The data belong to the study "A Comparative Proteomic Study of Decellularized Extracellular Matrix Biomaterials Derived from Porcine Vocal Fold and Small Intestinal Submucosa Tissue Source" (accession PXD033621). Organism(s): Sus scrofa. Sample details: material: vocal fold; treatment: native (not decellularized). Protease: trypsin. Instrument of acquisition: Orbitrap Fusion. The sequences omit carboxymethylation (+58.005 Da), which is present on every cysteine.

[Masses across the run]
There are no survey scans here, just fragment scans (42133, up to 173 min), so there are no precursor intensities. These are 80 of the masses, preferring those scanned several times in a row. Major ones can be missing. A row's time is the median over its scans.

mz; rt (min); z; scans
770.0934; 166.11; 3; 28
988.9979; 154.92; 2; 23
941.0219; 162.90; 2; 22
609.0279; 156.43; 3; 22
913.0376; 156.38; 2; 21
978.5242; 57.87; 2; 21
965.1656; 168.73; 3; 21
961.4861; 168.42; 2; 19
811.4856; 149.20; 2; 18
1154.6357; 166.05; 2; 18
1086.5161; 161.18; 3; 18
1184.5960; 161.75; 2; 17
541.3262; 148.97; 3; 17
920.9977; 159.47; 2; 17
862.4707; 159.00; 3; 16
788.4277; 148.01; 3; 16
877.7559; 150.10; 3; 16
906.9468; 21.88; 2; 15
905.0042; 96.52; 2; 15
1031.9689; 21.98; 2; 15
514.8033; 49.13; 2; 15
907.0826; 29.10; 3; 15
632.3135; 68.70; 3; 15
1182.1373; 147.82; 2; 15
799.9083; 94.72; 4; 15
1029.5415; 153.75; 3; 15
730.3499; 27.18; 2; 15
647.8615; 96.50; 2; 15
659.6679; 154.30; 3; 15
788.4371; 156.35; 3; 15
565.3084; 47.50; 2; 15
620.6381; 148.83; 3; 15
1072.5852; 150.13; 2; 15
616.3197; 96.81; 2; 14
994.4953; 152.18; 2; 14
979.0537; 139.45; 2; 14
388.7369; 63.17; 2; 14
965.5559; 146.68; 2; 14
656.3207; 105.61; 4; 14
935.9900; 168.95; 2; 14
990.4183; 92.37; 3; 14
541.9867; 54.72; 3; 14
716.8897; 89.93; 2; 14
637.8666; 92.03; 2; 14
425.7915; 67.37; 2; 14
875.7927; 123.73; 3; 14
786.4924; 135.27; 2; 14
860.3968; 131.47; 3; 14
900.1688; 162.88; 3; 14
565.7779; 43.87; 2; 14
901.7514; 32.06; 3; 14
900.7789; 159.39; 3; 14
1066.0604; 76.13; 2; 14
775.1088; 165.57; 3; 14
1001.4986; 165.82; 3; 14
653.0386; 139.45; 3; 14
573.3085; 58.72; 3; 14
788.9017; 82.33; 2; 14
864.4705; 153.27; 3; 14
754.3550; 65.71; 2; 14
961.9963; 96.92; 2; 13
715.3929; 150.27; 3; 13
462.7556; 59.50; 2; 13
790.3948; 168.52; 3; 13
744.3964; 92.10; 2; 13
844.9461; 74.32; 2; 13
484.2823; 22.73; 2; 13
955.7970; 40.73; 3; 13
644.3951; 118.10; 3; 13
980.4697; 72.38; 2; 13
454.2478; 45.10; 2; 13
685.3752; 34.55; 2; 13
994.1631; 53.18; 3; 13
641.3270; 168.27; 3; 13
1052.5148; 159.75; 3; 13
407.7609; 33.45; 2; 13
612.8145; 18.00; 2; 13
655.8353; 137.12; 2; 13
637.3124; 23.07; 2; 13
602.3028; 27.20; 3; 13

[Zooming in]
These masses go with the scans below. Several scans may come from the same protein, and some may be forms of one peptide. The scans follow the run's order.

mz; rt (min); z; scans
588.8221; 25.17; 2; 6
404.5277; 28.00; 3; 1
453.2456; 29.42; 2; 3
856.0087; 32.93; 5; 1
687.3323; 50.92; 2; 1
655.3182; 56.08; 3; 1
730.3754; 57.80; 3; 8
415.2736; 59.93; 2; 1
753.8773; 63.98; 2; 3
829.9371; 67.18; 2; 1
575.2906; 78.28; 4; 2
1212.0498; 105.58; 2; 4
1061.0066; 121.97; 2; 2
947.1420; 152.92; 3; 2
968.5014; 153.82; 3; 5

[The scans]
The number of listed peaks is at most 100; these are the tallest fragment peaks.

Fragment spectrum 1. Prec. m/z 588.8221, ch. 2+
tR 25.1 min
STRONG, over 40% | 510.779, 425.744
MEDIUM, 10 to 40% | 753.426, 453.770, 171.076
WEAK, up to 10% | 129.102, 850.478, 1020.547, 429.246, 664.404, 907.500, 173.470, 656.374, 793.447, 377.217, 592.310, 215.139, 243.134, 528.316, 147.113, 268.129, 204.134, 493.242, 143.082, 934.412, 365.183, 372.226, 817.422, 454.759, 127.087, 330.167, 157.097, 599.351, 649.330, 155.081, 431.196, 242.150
Labelled peaks: nothing assigned
Proposed peptide: unknown

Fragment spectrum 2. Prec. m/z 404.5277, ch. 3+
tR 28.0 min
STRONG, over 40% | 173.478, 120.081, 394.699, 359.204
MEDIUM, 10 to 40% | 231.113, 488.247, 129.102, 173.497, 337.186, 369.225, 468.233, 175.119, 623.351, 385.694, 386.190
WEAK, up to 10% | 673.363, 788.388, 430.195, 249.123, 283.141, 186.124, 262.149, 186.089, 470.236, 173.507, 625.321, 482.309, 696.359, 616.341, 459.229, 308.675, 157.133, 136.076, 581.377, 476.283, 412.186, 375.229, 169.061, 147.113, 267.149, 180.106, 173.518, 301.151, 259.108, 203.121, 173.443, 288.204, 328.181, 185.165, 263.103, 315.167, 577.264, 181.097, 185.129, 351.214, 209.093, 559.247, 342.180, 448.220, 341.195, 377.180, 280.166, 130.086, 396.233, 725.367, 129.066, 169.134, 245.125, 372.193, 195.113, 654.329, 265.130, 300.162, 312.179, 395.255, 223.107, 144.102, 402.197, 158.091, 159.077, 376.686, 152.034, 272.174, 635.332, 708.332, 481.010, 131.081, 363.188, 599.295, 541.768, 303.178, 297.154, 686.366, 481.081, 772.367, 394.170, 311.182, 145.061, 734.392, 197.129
Labelled peaks: {"y1": 175.119, "y2": 262.149, "y3": 359.204, "y3++": 180.106, "y4": 488.247, "y5": 616.341, "y5++": 308.675, "y6": 673.363, "y6++": 337.186, "y7": 788.388, "y7++": 394.699, "y8++": 468.233, "y9++": 541.768, "y1-NH3": 158.091, "y2-NH3": 245.125, "y3-H2O": 341.195, "y3-NH3": 342.180, "y4-H2O": 470.236, "y5-NH3++": 300.162, "y6-H2O++": 328.181, "y7-H2O++": 385.694, "y7-NH3++": 386.190, "y8-H2O++": 459.229, "b2-H2O": 259.108, "a2": 249.123, "internal GK": 186.124, "internal FN[Deamidated]": 263.103, "internal GKE-H2O": 297.154, "internal N[Deamidated]GK": 301.151, "internal GKE": 315.167, "internal N[Deamidated]GKE": 430.195, "internal FN[Deamidated]GK": 448.220, "immonium F": 120.081}
Proposed peptide: EFFN[Deamidated]GKEPSR
Est. probability: 99%
From: Endoplasmic reticulum chaperone BIP (A0A4X1UFV5)

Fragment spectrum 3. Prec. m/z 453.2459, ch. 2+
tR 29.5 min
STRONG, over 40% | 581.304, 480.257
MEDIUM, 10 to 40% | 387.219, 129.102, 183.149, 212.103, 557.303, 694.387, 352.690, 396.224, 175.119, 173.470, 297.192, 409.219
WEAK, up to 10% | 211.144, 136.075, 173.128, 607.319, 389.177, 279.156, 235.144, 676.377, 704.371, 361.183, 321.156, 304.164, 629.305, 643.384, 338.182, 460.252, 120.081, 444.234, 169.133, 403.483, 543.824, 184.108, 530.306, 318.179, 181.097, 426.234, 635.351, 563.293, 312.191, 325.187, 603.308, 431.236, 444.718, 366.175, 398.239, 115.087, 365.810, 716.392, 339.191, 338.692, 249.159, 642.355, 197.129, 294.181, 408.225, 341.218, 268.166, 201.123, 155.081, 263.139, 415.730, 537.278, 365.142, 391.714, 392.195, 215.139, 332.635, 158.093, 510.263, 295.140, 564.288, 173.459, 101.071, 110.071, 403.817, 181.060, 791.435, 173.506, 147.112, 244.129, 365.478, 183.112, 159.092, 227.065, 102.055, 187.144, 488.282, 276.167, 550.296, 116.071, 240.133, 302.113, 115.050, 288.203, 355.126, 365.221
Labelled peaks: {"y1": 175.119, "y2": 338.182, "y3": 409.219, "y4": 480.257, "y5": 581.304, "y6": 694.387, "y7": 791.435, "y7++": 396.224, "b2": 115.050, "b3": 212.103, "b4": 325.187, "b5": 426.234, "y1-NH3": 158.093, "y2-NH3": 321.156, "y3-NH3": 392.195, "y5-H2O": 563.293, "y6-H2O": 676.377, "y6-H2O++": 338.692, "y7-H2O++": 387.219, "y8-H2O++": 415.730, "b5-H2O": 408.225, "b7-H2O": 550.296, "a3": 184.108, "a4": 297.192, "a5": 398.239, "internal GP": 155.081, "internal PL-CO": 183.149, "internal LT-CO": 187.144, "internal LT-H2O": 197.129, "internal PL": 211.144, "internal LT": 215.139, "internal TAA": 244.129, "internal GPL": 268.166, "internal PLT-H2O": 294.181, "internal PLT": 312.191, "immonium Y": 136.075}
Proposed peptide: GGPLTAAYR
Est. probability: 99%
From: Carbonic anhydrase 3 (CA3, Q5S1S4)

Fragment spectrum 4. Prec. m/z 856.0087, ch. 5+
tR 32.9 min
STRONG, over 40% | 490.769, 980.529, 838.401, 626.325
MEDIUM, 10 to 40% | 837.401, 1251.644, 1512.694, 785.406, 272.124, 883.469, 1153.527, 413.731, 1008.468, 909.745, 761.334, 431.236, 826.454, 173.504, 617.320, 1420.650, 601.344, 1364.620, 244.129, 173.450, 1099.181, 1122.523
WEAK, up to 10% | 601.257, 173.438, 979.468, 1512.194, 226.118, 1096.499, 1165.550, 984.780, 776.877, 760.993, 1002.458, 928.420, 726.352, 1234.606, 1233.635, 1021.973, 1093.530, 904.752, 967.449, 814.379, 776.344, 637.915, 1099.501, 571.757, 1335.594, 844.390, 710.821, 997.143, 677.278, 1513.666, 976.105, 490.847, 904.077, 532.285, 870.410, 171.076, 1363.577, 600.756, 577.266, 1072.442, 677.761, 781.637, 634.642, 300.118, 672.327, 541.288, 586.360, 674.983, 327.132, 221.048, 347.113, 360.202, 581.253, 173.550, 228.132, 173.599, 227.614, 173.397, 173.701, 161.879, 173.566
Labelled peaks: nothing assigned
Proposed peptide: not identified

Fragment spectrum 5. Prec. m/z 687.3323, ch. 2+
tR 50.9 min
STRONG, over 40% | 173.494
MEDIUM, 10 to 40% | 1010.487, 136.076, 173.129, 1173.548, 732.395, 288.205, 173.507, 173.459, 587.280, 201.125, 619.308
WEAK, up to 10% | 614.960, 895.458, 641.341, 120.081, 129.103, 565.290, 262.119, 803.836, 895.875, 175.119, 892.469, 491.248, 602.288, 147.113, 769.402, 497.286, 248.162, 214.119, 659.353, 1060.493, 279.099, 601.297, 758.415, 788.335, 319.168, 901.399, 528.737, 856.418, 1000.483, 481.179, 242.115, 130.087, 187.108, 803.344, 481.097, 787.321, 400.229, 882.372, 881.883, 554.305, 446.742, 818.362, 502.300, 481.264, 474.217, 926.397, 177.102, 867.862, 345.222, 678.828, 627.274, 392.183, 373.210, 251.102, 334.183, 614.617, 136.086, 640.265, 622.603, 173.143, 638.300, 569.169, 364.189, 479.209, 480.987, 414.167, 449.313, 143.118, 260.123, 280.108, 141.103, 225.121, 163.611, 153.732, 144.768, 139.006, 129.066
Labelled peaks: {"y1": 147.113, "y2": 248.162, "y4": 491.248, "y5": 619.308, "y6": 732.395, "y7": 895.458, "y8": 1010.487, "y9": 1173.548, "y9++": 587.280, "b2": 201.125, "b3": 364.189, "y1-H2O": 129.103, "y1-NH3": 130.087, "y5-H2O": 601.297, "a2": 173.129, "parent-NH3++": 678.828, "internal LYN[Deamidated]": 392.183, "immonium Y": 136.076}
Proposed peptide: SLYN[Deamidated]YIQQDTK
Est. probability: 99%
From: Annexin A2 (ANXA2, P19620)

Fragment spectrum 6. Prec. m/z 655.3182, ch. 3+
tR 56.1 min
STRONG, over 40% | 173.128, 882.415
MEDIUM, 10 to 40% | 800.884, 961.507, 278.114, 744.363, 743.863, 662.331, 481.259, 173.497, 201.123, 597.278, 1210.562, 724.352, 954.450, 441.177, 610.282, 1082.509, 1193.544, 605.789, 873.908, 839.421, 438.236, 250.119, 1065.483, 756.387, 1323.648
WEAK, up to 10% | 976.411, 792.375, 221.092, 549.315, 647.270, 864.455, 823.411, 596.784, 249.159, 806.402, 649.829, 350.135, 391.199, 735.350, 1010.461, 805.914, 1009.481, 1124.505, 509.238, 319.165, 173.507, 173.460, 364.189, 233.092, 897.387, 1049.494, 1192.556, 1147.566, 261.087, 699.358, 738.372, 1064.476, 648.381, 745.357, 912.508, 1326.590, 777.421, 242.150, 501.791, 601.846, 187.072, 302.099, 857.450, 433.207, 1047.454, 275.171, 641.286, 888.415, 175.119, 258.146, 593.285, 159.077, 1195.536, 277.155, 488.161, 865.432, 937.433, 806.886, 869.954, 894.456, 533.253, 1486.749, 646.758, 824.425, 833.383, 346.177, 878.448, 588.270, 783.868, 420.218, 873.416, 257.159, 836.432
Relative to scan 5, this peptide measures about 590.28 Da heavier. Recurring here: scan 5's b2 and b3. Shifted by that mass, divided by the ion's charge: scan 5's y9++ to 882.415 (y14++ here).
Labelled peaks: {"y2": 275.171, "y3": 438.236, "y5": 610.282, "y6": 738.372, "y7": 839.421, "y7++": 420.218, "y8": 954.450, "y9": 1082.509, "y10": 1210.562, "y10++": 605.789, "y11": 1323.648, "y11++": 662.331, "y12++": 743.863, "y13++": 800.884, "y14++": 882.415, "b2": 201.123, "b3": 364.189, "b5": 641.286, "y2-H2O": 257.159, "y2-NH3": 258.146, "y8-NH3": 937.433, "y9-NH3": 1065.483, "y9-NH3++": 533.253, "y10-H2O": 1192.556, "y10-NH3": 1193.544, "y10-H2O++": 596.784, "y10-NH3++": 597.278, "y12-NH3++": 735.350, "y13-NH3++": 792.375, "y14-H2O++": 873.416, "y14-NH3++": 873.908, "b3-H2O": 346.177, "a2": 173.128, "internal IQ": 242.150, "internal LY-CO": 249.159, "internal YN-CO": 250.119, "internal LY": 277.155, "internal YN": 278.114, "internal LYN": 391.199, "internal YNY": 441.177, "y12++ M+1": 744.363}
Proposed peptide: SLYNYIQQDTKGDYQK
Est. probability: 99%
From: Annexin A2 (ANXA2, P19620)

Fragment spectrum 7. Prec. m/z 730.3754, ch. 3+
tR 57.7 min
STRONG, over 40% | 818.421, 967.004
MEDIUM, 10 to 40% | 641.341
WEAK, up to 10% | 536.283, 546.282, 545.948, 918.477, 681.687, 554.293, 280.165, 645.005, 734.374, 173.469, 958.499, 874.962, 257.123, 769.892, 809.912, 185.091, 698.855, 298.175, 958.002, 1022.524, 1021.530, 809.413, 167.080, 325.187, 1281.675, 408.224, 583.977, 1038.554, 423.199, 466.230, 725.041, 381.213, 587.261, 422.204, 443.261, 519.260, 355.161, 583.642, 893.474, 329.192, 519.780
Labelled peaks: {"y3": 329.192, "y5": 587.261, "y9": 1038.554, "y9++": 519.780, "y12": 1281.675, "y12++": 641.341, "y13++": 698.855, "y14++": 734.374, "y15++": 769.892, "y16++": 818.421, "y17++": 874.962, "y18++": 918.477, "y19++": 967.004, "y19+++": 645.005, "b3": 257.123, "b6": 554.293, "y9-NH3": 1021.530, "y16-H2O++": 809.413, "y16-NH3++": 809.912, "y19-H2O++": 958.002, "y19-NH3++": 958.499, "y20-NH3++": 1022.524, "b5-H2O": 423.199, "b6-H2O": 536.283, "internal PS-H2O": 167.080, "internal PS": 185.091, "internal PSI-H2O": 280.165, "internal PSI": 298.175, "internal PAAD": 355.161}
Proposed peptide: GAQPSIPAADGSVPVVRPCPGR
Est. probability: 99%
From: Alpha-2-HS-glycoprotein (AHSG, P29700)

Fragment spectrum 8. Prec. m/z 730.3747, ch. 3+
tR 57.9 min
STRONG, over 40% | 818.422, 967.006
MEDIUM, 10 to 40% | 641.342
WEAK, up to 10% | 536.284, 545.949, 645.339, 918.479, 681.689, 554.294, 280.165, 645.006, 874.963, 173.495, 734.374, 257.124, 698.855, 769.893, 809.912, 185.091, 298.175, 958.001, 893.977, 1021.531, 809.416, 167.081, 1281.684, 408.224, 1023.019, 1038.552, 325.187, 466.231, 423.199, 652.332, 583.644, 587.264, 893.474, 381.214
Same precursor as scan 7 and at about the same time. Shared peaks include scan 7's y13++, y14++, y15++, y16++, y17++, y18++, y19++ and y19+++.
Labelled peaks: {"y5": 587.264, "y9": 1038.552, "y12": 1281.684, "y12++": 641.342, "y13++": 698.855, "y14++": 734.374, "y15++": 769.893, "y16++": 818.422, "y17++": 874.963, "y18++": 918.479, "y19++": 967.006, "y19+++": 645.006, "b3": 257.124, "b6": 554.294, "y9-NH3": 1021.531, "y16-H2O++": 809.416, "y16-NH3++": 809.912, "y19-H2O++": 958.001, "b5-H2O": 423.199, "b6-H2O": 536.284, "internal PS-H2O": 167.081, "internal PS": 185.091, "internal PSI-H2O": 280.165, "internal PSI": 298.175, "y19+++ M+1": 645.339}
Proposed peptide: GAQPSIPAADGSVPVVRPCPGR
Est. probability: 90%
From: Alpha-2-HS-glycoprotein (AHSG, P29700)

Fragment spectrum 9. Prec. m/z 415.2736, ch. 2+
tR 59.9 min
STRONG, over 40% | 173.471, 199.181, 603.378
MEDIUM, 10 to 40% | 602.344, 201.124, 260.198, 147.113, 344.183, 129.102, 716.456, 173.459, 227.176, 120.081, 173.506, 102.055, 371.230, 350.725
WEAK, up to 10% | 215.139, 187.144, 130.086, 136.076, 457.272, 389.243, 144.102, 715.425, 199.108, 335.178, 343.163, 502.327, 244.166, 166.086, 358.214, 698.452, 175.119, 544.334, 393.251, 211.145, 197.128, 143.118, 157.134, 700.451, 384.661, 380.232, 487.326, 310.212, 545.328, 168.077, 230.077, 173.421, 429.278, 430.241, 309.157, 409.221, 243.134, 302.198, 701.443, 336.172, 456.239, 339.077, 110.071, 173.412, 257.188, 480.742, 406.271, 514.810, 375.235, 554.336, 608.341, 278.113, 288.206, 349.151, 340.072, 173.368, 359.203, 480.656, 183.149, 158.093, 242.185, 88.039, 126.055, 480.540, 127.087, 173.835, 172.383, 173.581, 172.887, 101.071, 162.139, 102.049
Labelled peaks: {"y1": 147.113, "y2": 260.198, "y3": 389.243, "y4": 502.327, "y5": 603.378, "y6": 716.456, "b2": 227.176, "y1-H2O": 129.102, "y1-NH3": 130.086, "y2-H2O": 242.185, "y3-H2O": 371.230, "y6-H2O": 698.452, "b3-H2O": 310.212, "a2": 199.181, "parent-H2O++": 406.271, "internal TIE": 344.183, "immonium E": 102.055}
Proposed peptide: ILTIEIK
Est. probability: 95%
From: DnaJ heat shock protein family (Hsp40) member B4 (DNAJB4, A0A8D0MM43)

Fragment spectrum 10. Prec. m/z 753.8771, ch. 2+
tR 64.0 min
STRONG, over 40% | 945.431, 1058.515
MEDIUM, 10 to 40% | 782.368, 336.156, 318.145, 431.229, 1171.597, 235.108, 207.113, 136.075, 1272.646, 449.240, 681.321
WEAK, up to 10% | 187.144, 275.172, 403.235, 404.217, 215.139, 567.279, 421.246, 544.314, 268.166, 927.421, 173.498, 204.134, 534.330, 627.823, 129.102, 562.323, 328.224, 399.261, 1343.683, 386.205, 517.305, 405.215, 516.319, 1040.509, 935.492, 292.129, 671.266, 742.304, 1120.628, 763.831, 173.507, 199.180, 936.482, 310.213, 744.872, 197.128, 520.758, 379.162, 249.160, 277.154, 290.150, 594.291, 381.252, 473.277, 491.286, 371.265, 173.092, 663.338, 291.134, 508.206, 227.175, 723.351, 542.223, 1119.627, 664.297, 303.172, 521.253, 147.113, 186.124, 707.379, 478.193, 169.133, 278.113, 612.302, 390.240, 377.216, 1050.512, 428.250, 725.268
Labelled peaks: {"y1": 147.113, "y2": 204.134, "y3": 275.172, "y4": 404.217, "y5": 567.279, "y6": 681.321, "y7": 782.368, "y8": 945.431, "y9": 1058.515, "y10": 1171.597, "y11": 1272.646, "y12": 1343.683, "b2": 235.108, "b3": 336.156, "b4": 449.240, "b5": 562.323, "y1-H2O": 129.102, "y2-H2O": 186.124, "y4-H2O": 386.205, "y6-NH3": 664.297, "y8-H2O": 927.421, "y9-H2O": 1040.509, "y9-H2O++": 520.758, "y9-NH3++": 521.253, "y11-H2O++": 627.823, "y12-H2O++": 663.338, "b3-H2O": 318.145, "b4-H2O": 431.229, "b5-H2O": 544.314, "b6-H2O": 707.379, "a2": 207.113, "a4": 421.246, "a5": 534.330, "parent-H2O++": 744.872, "internal AT": 173.092, "internal TL-CO": 187.144, "internal TL-H2O": 197.128, "internal LI-CO": 199.180, "internal TL": 215.139, "internal LI": 227.175, "internal IY-CO": 249.160, "internal IY": 277.154, "internal NY": 278.113, "internal TLI-H2O": 310.213, "internal TLI": 328.224, "internal YTN": 379.162, "internal LIY": 390.240, "internal ATLI": 399.261, "internal NYEA": 478.193, "internal TLIY": 491.286, "internal TNYE": 508.206, "internal YTNY": 542.223, "immonium Y": 136.075}
Proposed peptide: YATLIYTNYEAGK
Est. probability: 99%
From: Glutathione S-transferase P (GSTP1, P80031)

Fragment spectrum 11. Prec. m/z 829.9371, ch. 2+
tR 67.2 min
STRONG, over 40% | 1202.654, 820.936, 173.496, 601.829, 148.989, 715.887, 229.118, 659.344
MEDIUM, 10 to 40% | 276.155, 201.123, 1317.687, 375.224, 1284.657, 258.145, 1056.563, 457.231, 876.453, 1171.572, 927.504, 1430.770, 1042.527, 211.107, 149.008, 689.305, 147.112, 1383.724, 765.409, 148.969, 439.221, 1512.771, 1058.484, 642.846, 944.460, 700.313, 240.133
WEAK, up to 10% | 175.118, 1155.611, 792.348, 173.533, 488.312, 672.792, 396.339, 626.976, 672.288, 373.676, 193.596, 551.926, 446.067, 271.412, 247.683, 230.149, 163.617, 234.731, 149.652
Labelled peaks: {"y1": 147.112, "y2": 276.155, "y3": 375.224, "y4": 488.312, "y7": 876.453, "y10": 1202.654, "y10++": 601.829, "y11": 1317.687, "y11++": 659.344, "y12": 1430.770, "y12++": 715.887, "y13++": 765.409, "b2": 229.118, "b4": 457.231, "b9": 1058.484, "b10": 1171.572, "b11": 1284.657, "b12": 1383.724, "b13": 1512.771, "y2-H2O": 258.145, "b2-H2O": 211.107, "b4-H2O": 439.221, "a2": 201.123, "parent-H2O++": 820.936, "internal TK": 230.149}
Proposed peptide: EVIDPTKCNLLVEK
Est. probability: 99%
From: a variant or close relative of Alpha-2-HS-glycoprotein (AHSG, P29700)

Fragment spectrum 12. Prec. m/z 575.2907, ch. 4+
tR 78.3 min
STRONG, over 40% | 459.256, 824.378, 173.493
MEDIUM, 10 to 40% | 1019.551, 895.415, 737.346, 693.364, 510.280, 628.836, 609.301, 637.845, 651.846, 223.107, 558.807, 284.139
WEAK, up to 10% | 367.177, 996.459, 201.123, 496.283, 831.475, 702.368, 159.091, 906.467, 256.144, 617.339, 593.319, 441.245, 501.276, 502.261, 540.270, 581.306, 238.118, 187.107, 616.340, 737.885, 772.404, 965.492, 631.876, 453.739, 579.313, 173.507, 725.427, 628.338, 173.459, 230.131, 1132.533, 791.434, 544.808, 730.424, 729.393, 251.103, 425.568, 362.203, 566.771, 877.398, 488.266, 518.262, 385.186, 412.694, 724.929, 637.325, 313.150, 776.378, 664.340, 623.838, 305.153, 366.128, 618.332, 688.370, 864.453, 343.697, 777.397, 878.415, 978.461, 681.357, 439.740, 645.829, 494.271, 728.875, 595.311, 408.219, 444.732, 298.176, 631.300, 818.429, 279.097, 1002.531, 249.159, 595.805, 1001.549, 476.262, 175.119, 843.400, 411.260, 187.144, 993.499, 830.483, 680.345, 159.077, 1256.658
Labelled peaks: {"y4": 362.203, "y5": 459.256, "y5++": 230.131, "y7": 737.346, "y8": 824.378, "y8++": 412.694, "y9": 895.415, "y10": 996.459, "y19++++": 518.262, "b4": 494.271, "b5": 609.301, "b5++": 305.153, "b8": 906.467, "b8++": 453.739, "b9": 1019.551, "b9++": 510.280, "b10++": 558.807, "b11++": 651.846, "b12++": 702.368, "b13++": 737.885, "y5-H2O": 441.245, "y9-H2O": 877.398, "y10-H2O": 978.461, "y12-H2O++": 631.300, "b4-H2O": 476.262, "b8-H2O++": 444.732, "b9-H2O": 1001.549, "b9-NH3": 1002.531, "b9-H2O++": 501.276, "b12-H2O++": 693.364, "b13-H2O++": 728.875, "b14-H2O++": 772.404, "a2": 201.123, "a5": 581.306, "internal AS": 159.077, "internal SY-CO": 223.107, "internal SY": 251.103, "internal PW-CO": 256.144, "internal YD": 279.097, "internal PW": 284.139, "internal PSL": 298.176, "internal PGSA": 313.150, "internal SYD": 366.128, "internal PWT-H2O": 367.177, "internal PWT": 385.186, "internal PSLL": 411.260, "immonium W": 159.091}
Proposed peptide: DIKHDPSLLPWTASYDPGSAK
Est. probability: 99%
From: Carbonic anhydrase 3 (CA3, Q5S1S4)

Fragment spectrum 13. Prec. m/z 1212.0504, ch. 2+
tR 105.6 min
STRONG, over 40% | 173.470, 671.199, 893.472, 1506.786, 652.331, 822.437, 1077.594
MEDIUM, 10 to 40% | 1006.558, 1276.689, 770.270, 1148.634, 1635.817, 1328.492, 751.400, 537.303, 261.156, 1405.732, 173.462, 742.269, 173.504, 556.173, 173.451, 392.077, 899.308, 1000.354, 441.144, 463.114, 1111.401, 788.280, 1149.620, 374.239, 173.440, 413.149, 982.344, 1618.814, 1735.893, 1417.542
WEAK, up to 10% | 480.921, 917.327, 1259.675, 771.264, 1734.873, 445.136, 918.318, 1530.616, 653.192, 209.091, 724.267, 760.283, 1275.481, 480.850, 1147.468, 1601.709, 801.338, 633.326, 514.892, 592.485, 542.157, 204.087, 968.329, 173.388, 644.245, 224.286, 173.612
Labelled peaks: {"y2": 261.156, "y3": 374.239, "y4": 537.303, "y5": 652.331, "y6": 751.400, "y7": 822.437, "y8": 893.472, "y9": 1006.558, "y10": 1077.594, "y11": 1148.634, "y12": 1276.689, "y13": 1405.732, "y14": 1506.786, "y15": 1635.817, "b7": 788.280, "b8": 917.327, "b11": 1275.481, "b13": 1417.542, "b14": 1530.616, "y12-NH3": 1259.675, "b2-H2O": 209.091, "b4-H2O": 441.144, "b5-H2O": 556.173, "b6-H2O": 671.199, "b7-H2O": 770.270, "b8-H2O": 899.308, "b9-H2O": 1000.354, "b12-H2O": 1328.492, "a7": 760.283, "internal CDD": 392.077, "internal PACD": 445.136, "internal ACDD": 463.114}
Proposed peptide: EPACDDVETEQAALAAVDYINK
Est. probability: 99%
From: Alpha-2-HS-glycoprotein (AHSG, P29700)

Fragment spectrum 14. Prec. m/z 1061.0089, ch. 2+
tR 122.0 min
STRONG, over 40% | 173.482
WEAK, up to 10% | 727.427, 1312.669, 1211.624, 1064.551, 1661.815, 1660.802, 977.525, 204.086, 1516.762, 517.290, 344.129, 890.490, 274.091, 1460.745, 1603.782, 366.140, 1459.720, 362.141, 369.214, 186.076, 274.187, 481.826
Labelled peaks: {"y2": 274.187, "y4": 517.290, "y6": 727.427, "y7": 890.490, "y8": 977.525, "y9": 1064.551, "y10": 1211.624, "y11": 1312.669, "y12": 1459.720, "y13": 1516.762, "y14": 1603.782, "y15": 1660.802, "b3": 362.141, "b3-H2O": 344.129, "y15 M+1": 1661.815}
Proposed peptide: LSCVGSGFTFSSYPIGWVR
Est. probability: 99%
From: Ig-like domain-containing protein (A0A286ZSX6)

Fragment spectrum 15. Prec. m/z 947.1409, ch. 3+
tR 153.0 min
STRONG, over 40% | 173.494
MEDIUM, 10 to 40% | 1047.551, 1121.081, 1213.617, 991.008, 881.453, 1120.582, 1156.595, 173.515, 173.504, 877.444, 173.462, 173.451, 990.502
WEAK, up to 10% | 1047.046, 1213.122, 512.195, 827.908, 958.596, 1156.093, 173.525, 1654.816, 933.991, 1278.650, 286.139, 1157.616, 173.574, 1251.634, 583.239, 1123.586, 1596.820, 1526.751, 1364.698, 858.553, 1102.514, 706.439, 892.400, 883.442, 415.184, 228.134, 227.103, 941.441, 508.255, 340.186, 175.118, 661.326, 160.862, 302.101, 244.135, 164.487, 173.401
Labelled peaks: {"y1": 175.118, "y4": 508.255, "y7": 881.453, "y9": 1123.586, "y10": 1251.634, "y16++": 990.502, "y17++": 1047.046, "y18++": 1120.582, "y19++": 1156.093, "y20++": 1213.122, "b3": 286.139, "b4": 415.184, "b5-NH3": 512.195, "b6-NH3": 583.239, "y16++ M+1": 991.008, "y18++ M+1": 1121.081, "y19++ M+1": 1156.595, "y20++ M+1": 1213.617}
Proposed peptide: GDLENAFLNLVQCIQNKPLYFADR
Est. probability: 90%
From: Annexin A2 (ANXA2, P19620)

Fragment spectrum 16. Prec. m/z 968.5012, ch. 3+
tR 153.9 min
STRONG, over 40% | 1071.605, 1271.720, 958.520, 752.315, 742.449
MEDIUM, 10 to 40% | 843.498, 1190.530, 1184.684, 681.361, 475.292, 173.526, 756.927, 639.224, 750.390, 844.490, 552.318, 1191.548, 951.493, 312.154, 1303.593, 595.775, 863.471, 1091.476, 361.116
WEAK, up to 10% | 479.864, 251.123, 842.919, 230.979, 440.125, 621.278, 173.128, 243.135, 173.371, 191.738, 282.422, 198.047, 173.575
Labelled peaks: {"y5": 475.292, "y8": 742.449, "y9": 843.498, "y10": 958.520, "y11": 1071.605, "y12": 1184.684, "y13": 1271.720, "b3": 440.125, "b5": 639.224, "b6": 752.315, "b9": 1091.476, "b10": 1190.530, "b11": 1303.593, "a2": 251.123, "internal LE": 243.135, "internal CAQ": 361.116, "internal PNQVL": 552.318, "internal PNQVLE": 681.361}
Proposed peptide: FMCAQLPNQVLESISIIDTPGILSGAK
Est. probability: 99%
From: EH domain containing 2 (EHD2, A0A8D0QZ29)

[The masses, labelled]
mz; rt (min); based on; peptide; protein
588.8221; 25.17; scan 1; unassigned; -
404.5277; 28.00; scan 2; EFFN[Deamidated]GKEPSR; Endoplasmic reticulum chaperone BIP (A0A4X1UFV5)
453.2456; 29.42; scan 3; GGPLTAAYR; CA3
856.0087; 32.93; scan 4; unassigned; -
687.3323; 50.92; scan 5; SLYN[Deamidated]YIQQDTK; ANXA2
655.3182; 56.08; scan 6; SLYNYIQQDTKGDYQK; ANXA2
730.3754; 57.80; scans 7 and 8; GAQPSIPAADGSVPVVRPCPGR; AHSG
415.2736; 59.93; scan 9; ILTIEIK; DNAJB4
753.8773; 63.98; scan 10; YATLIYTNYEAGK; GSTP1
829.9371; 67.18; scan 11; EVIDPTKCNLLVEK; a variant or close relative of AHSG
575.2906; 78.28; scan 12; DIKHDPSLLPWTASYDPGSAK; CA3
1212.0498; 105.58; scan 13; EPACDDVETEQAALAAVDYINK; AHSG
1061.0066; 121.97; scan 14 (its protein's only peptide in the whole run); LSCVGSGFTFSSYPIGWVR; Ig-like domain-containing protein (A0A286ZSX6) (rests on one peptide)
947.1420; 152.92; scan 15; GDLENAFLNLVQCIQNKPLYFADR; ANXA2
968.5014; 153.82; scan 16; FMCAQLPNQVLESISIIDTPGILSGAK; EHD2

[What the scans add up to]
- Scans 3 and 12: 2 peptides of Carbonic anhydrase 3 (CA3, Q5S1S4). These scans cover residues 37-57 and 81-89 of its 260 residues.
- Scans 5, 6 and 15: 3 peptides of Annexin A2 (ANXA2, P19620). These scans cover residues 250-273 and 314-329 of its 339 residues.
- Scans 7, 8, 11 and 13: 3 peptides of Alpha-2-HS-glycoprotein (AHSG, P29700) or of its close relatives.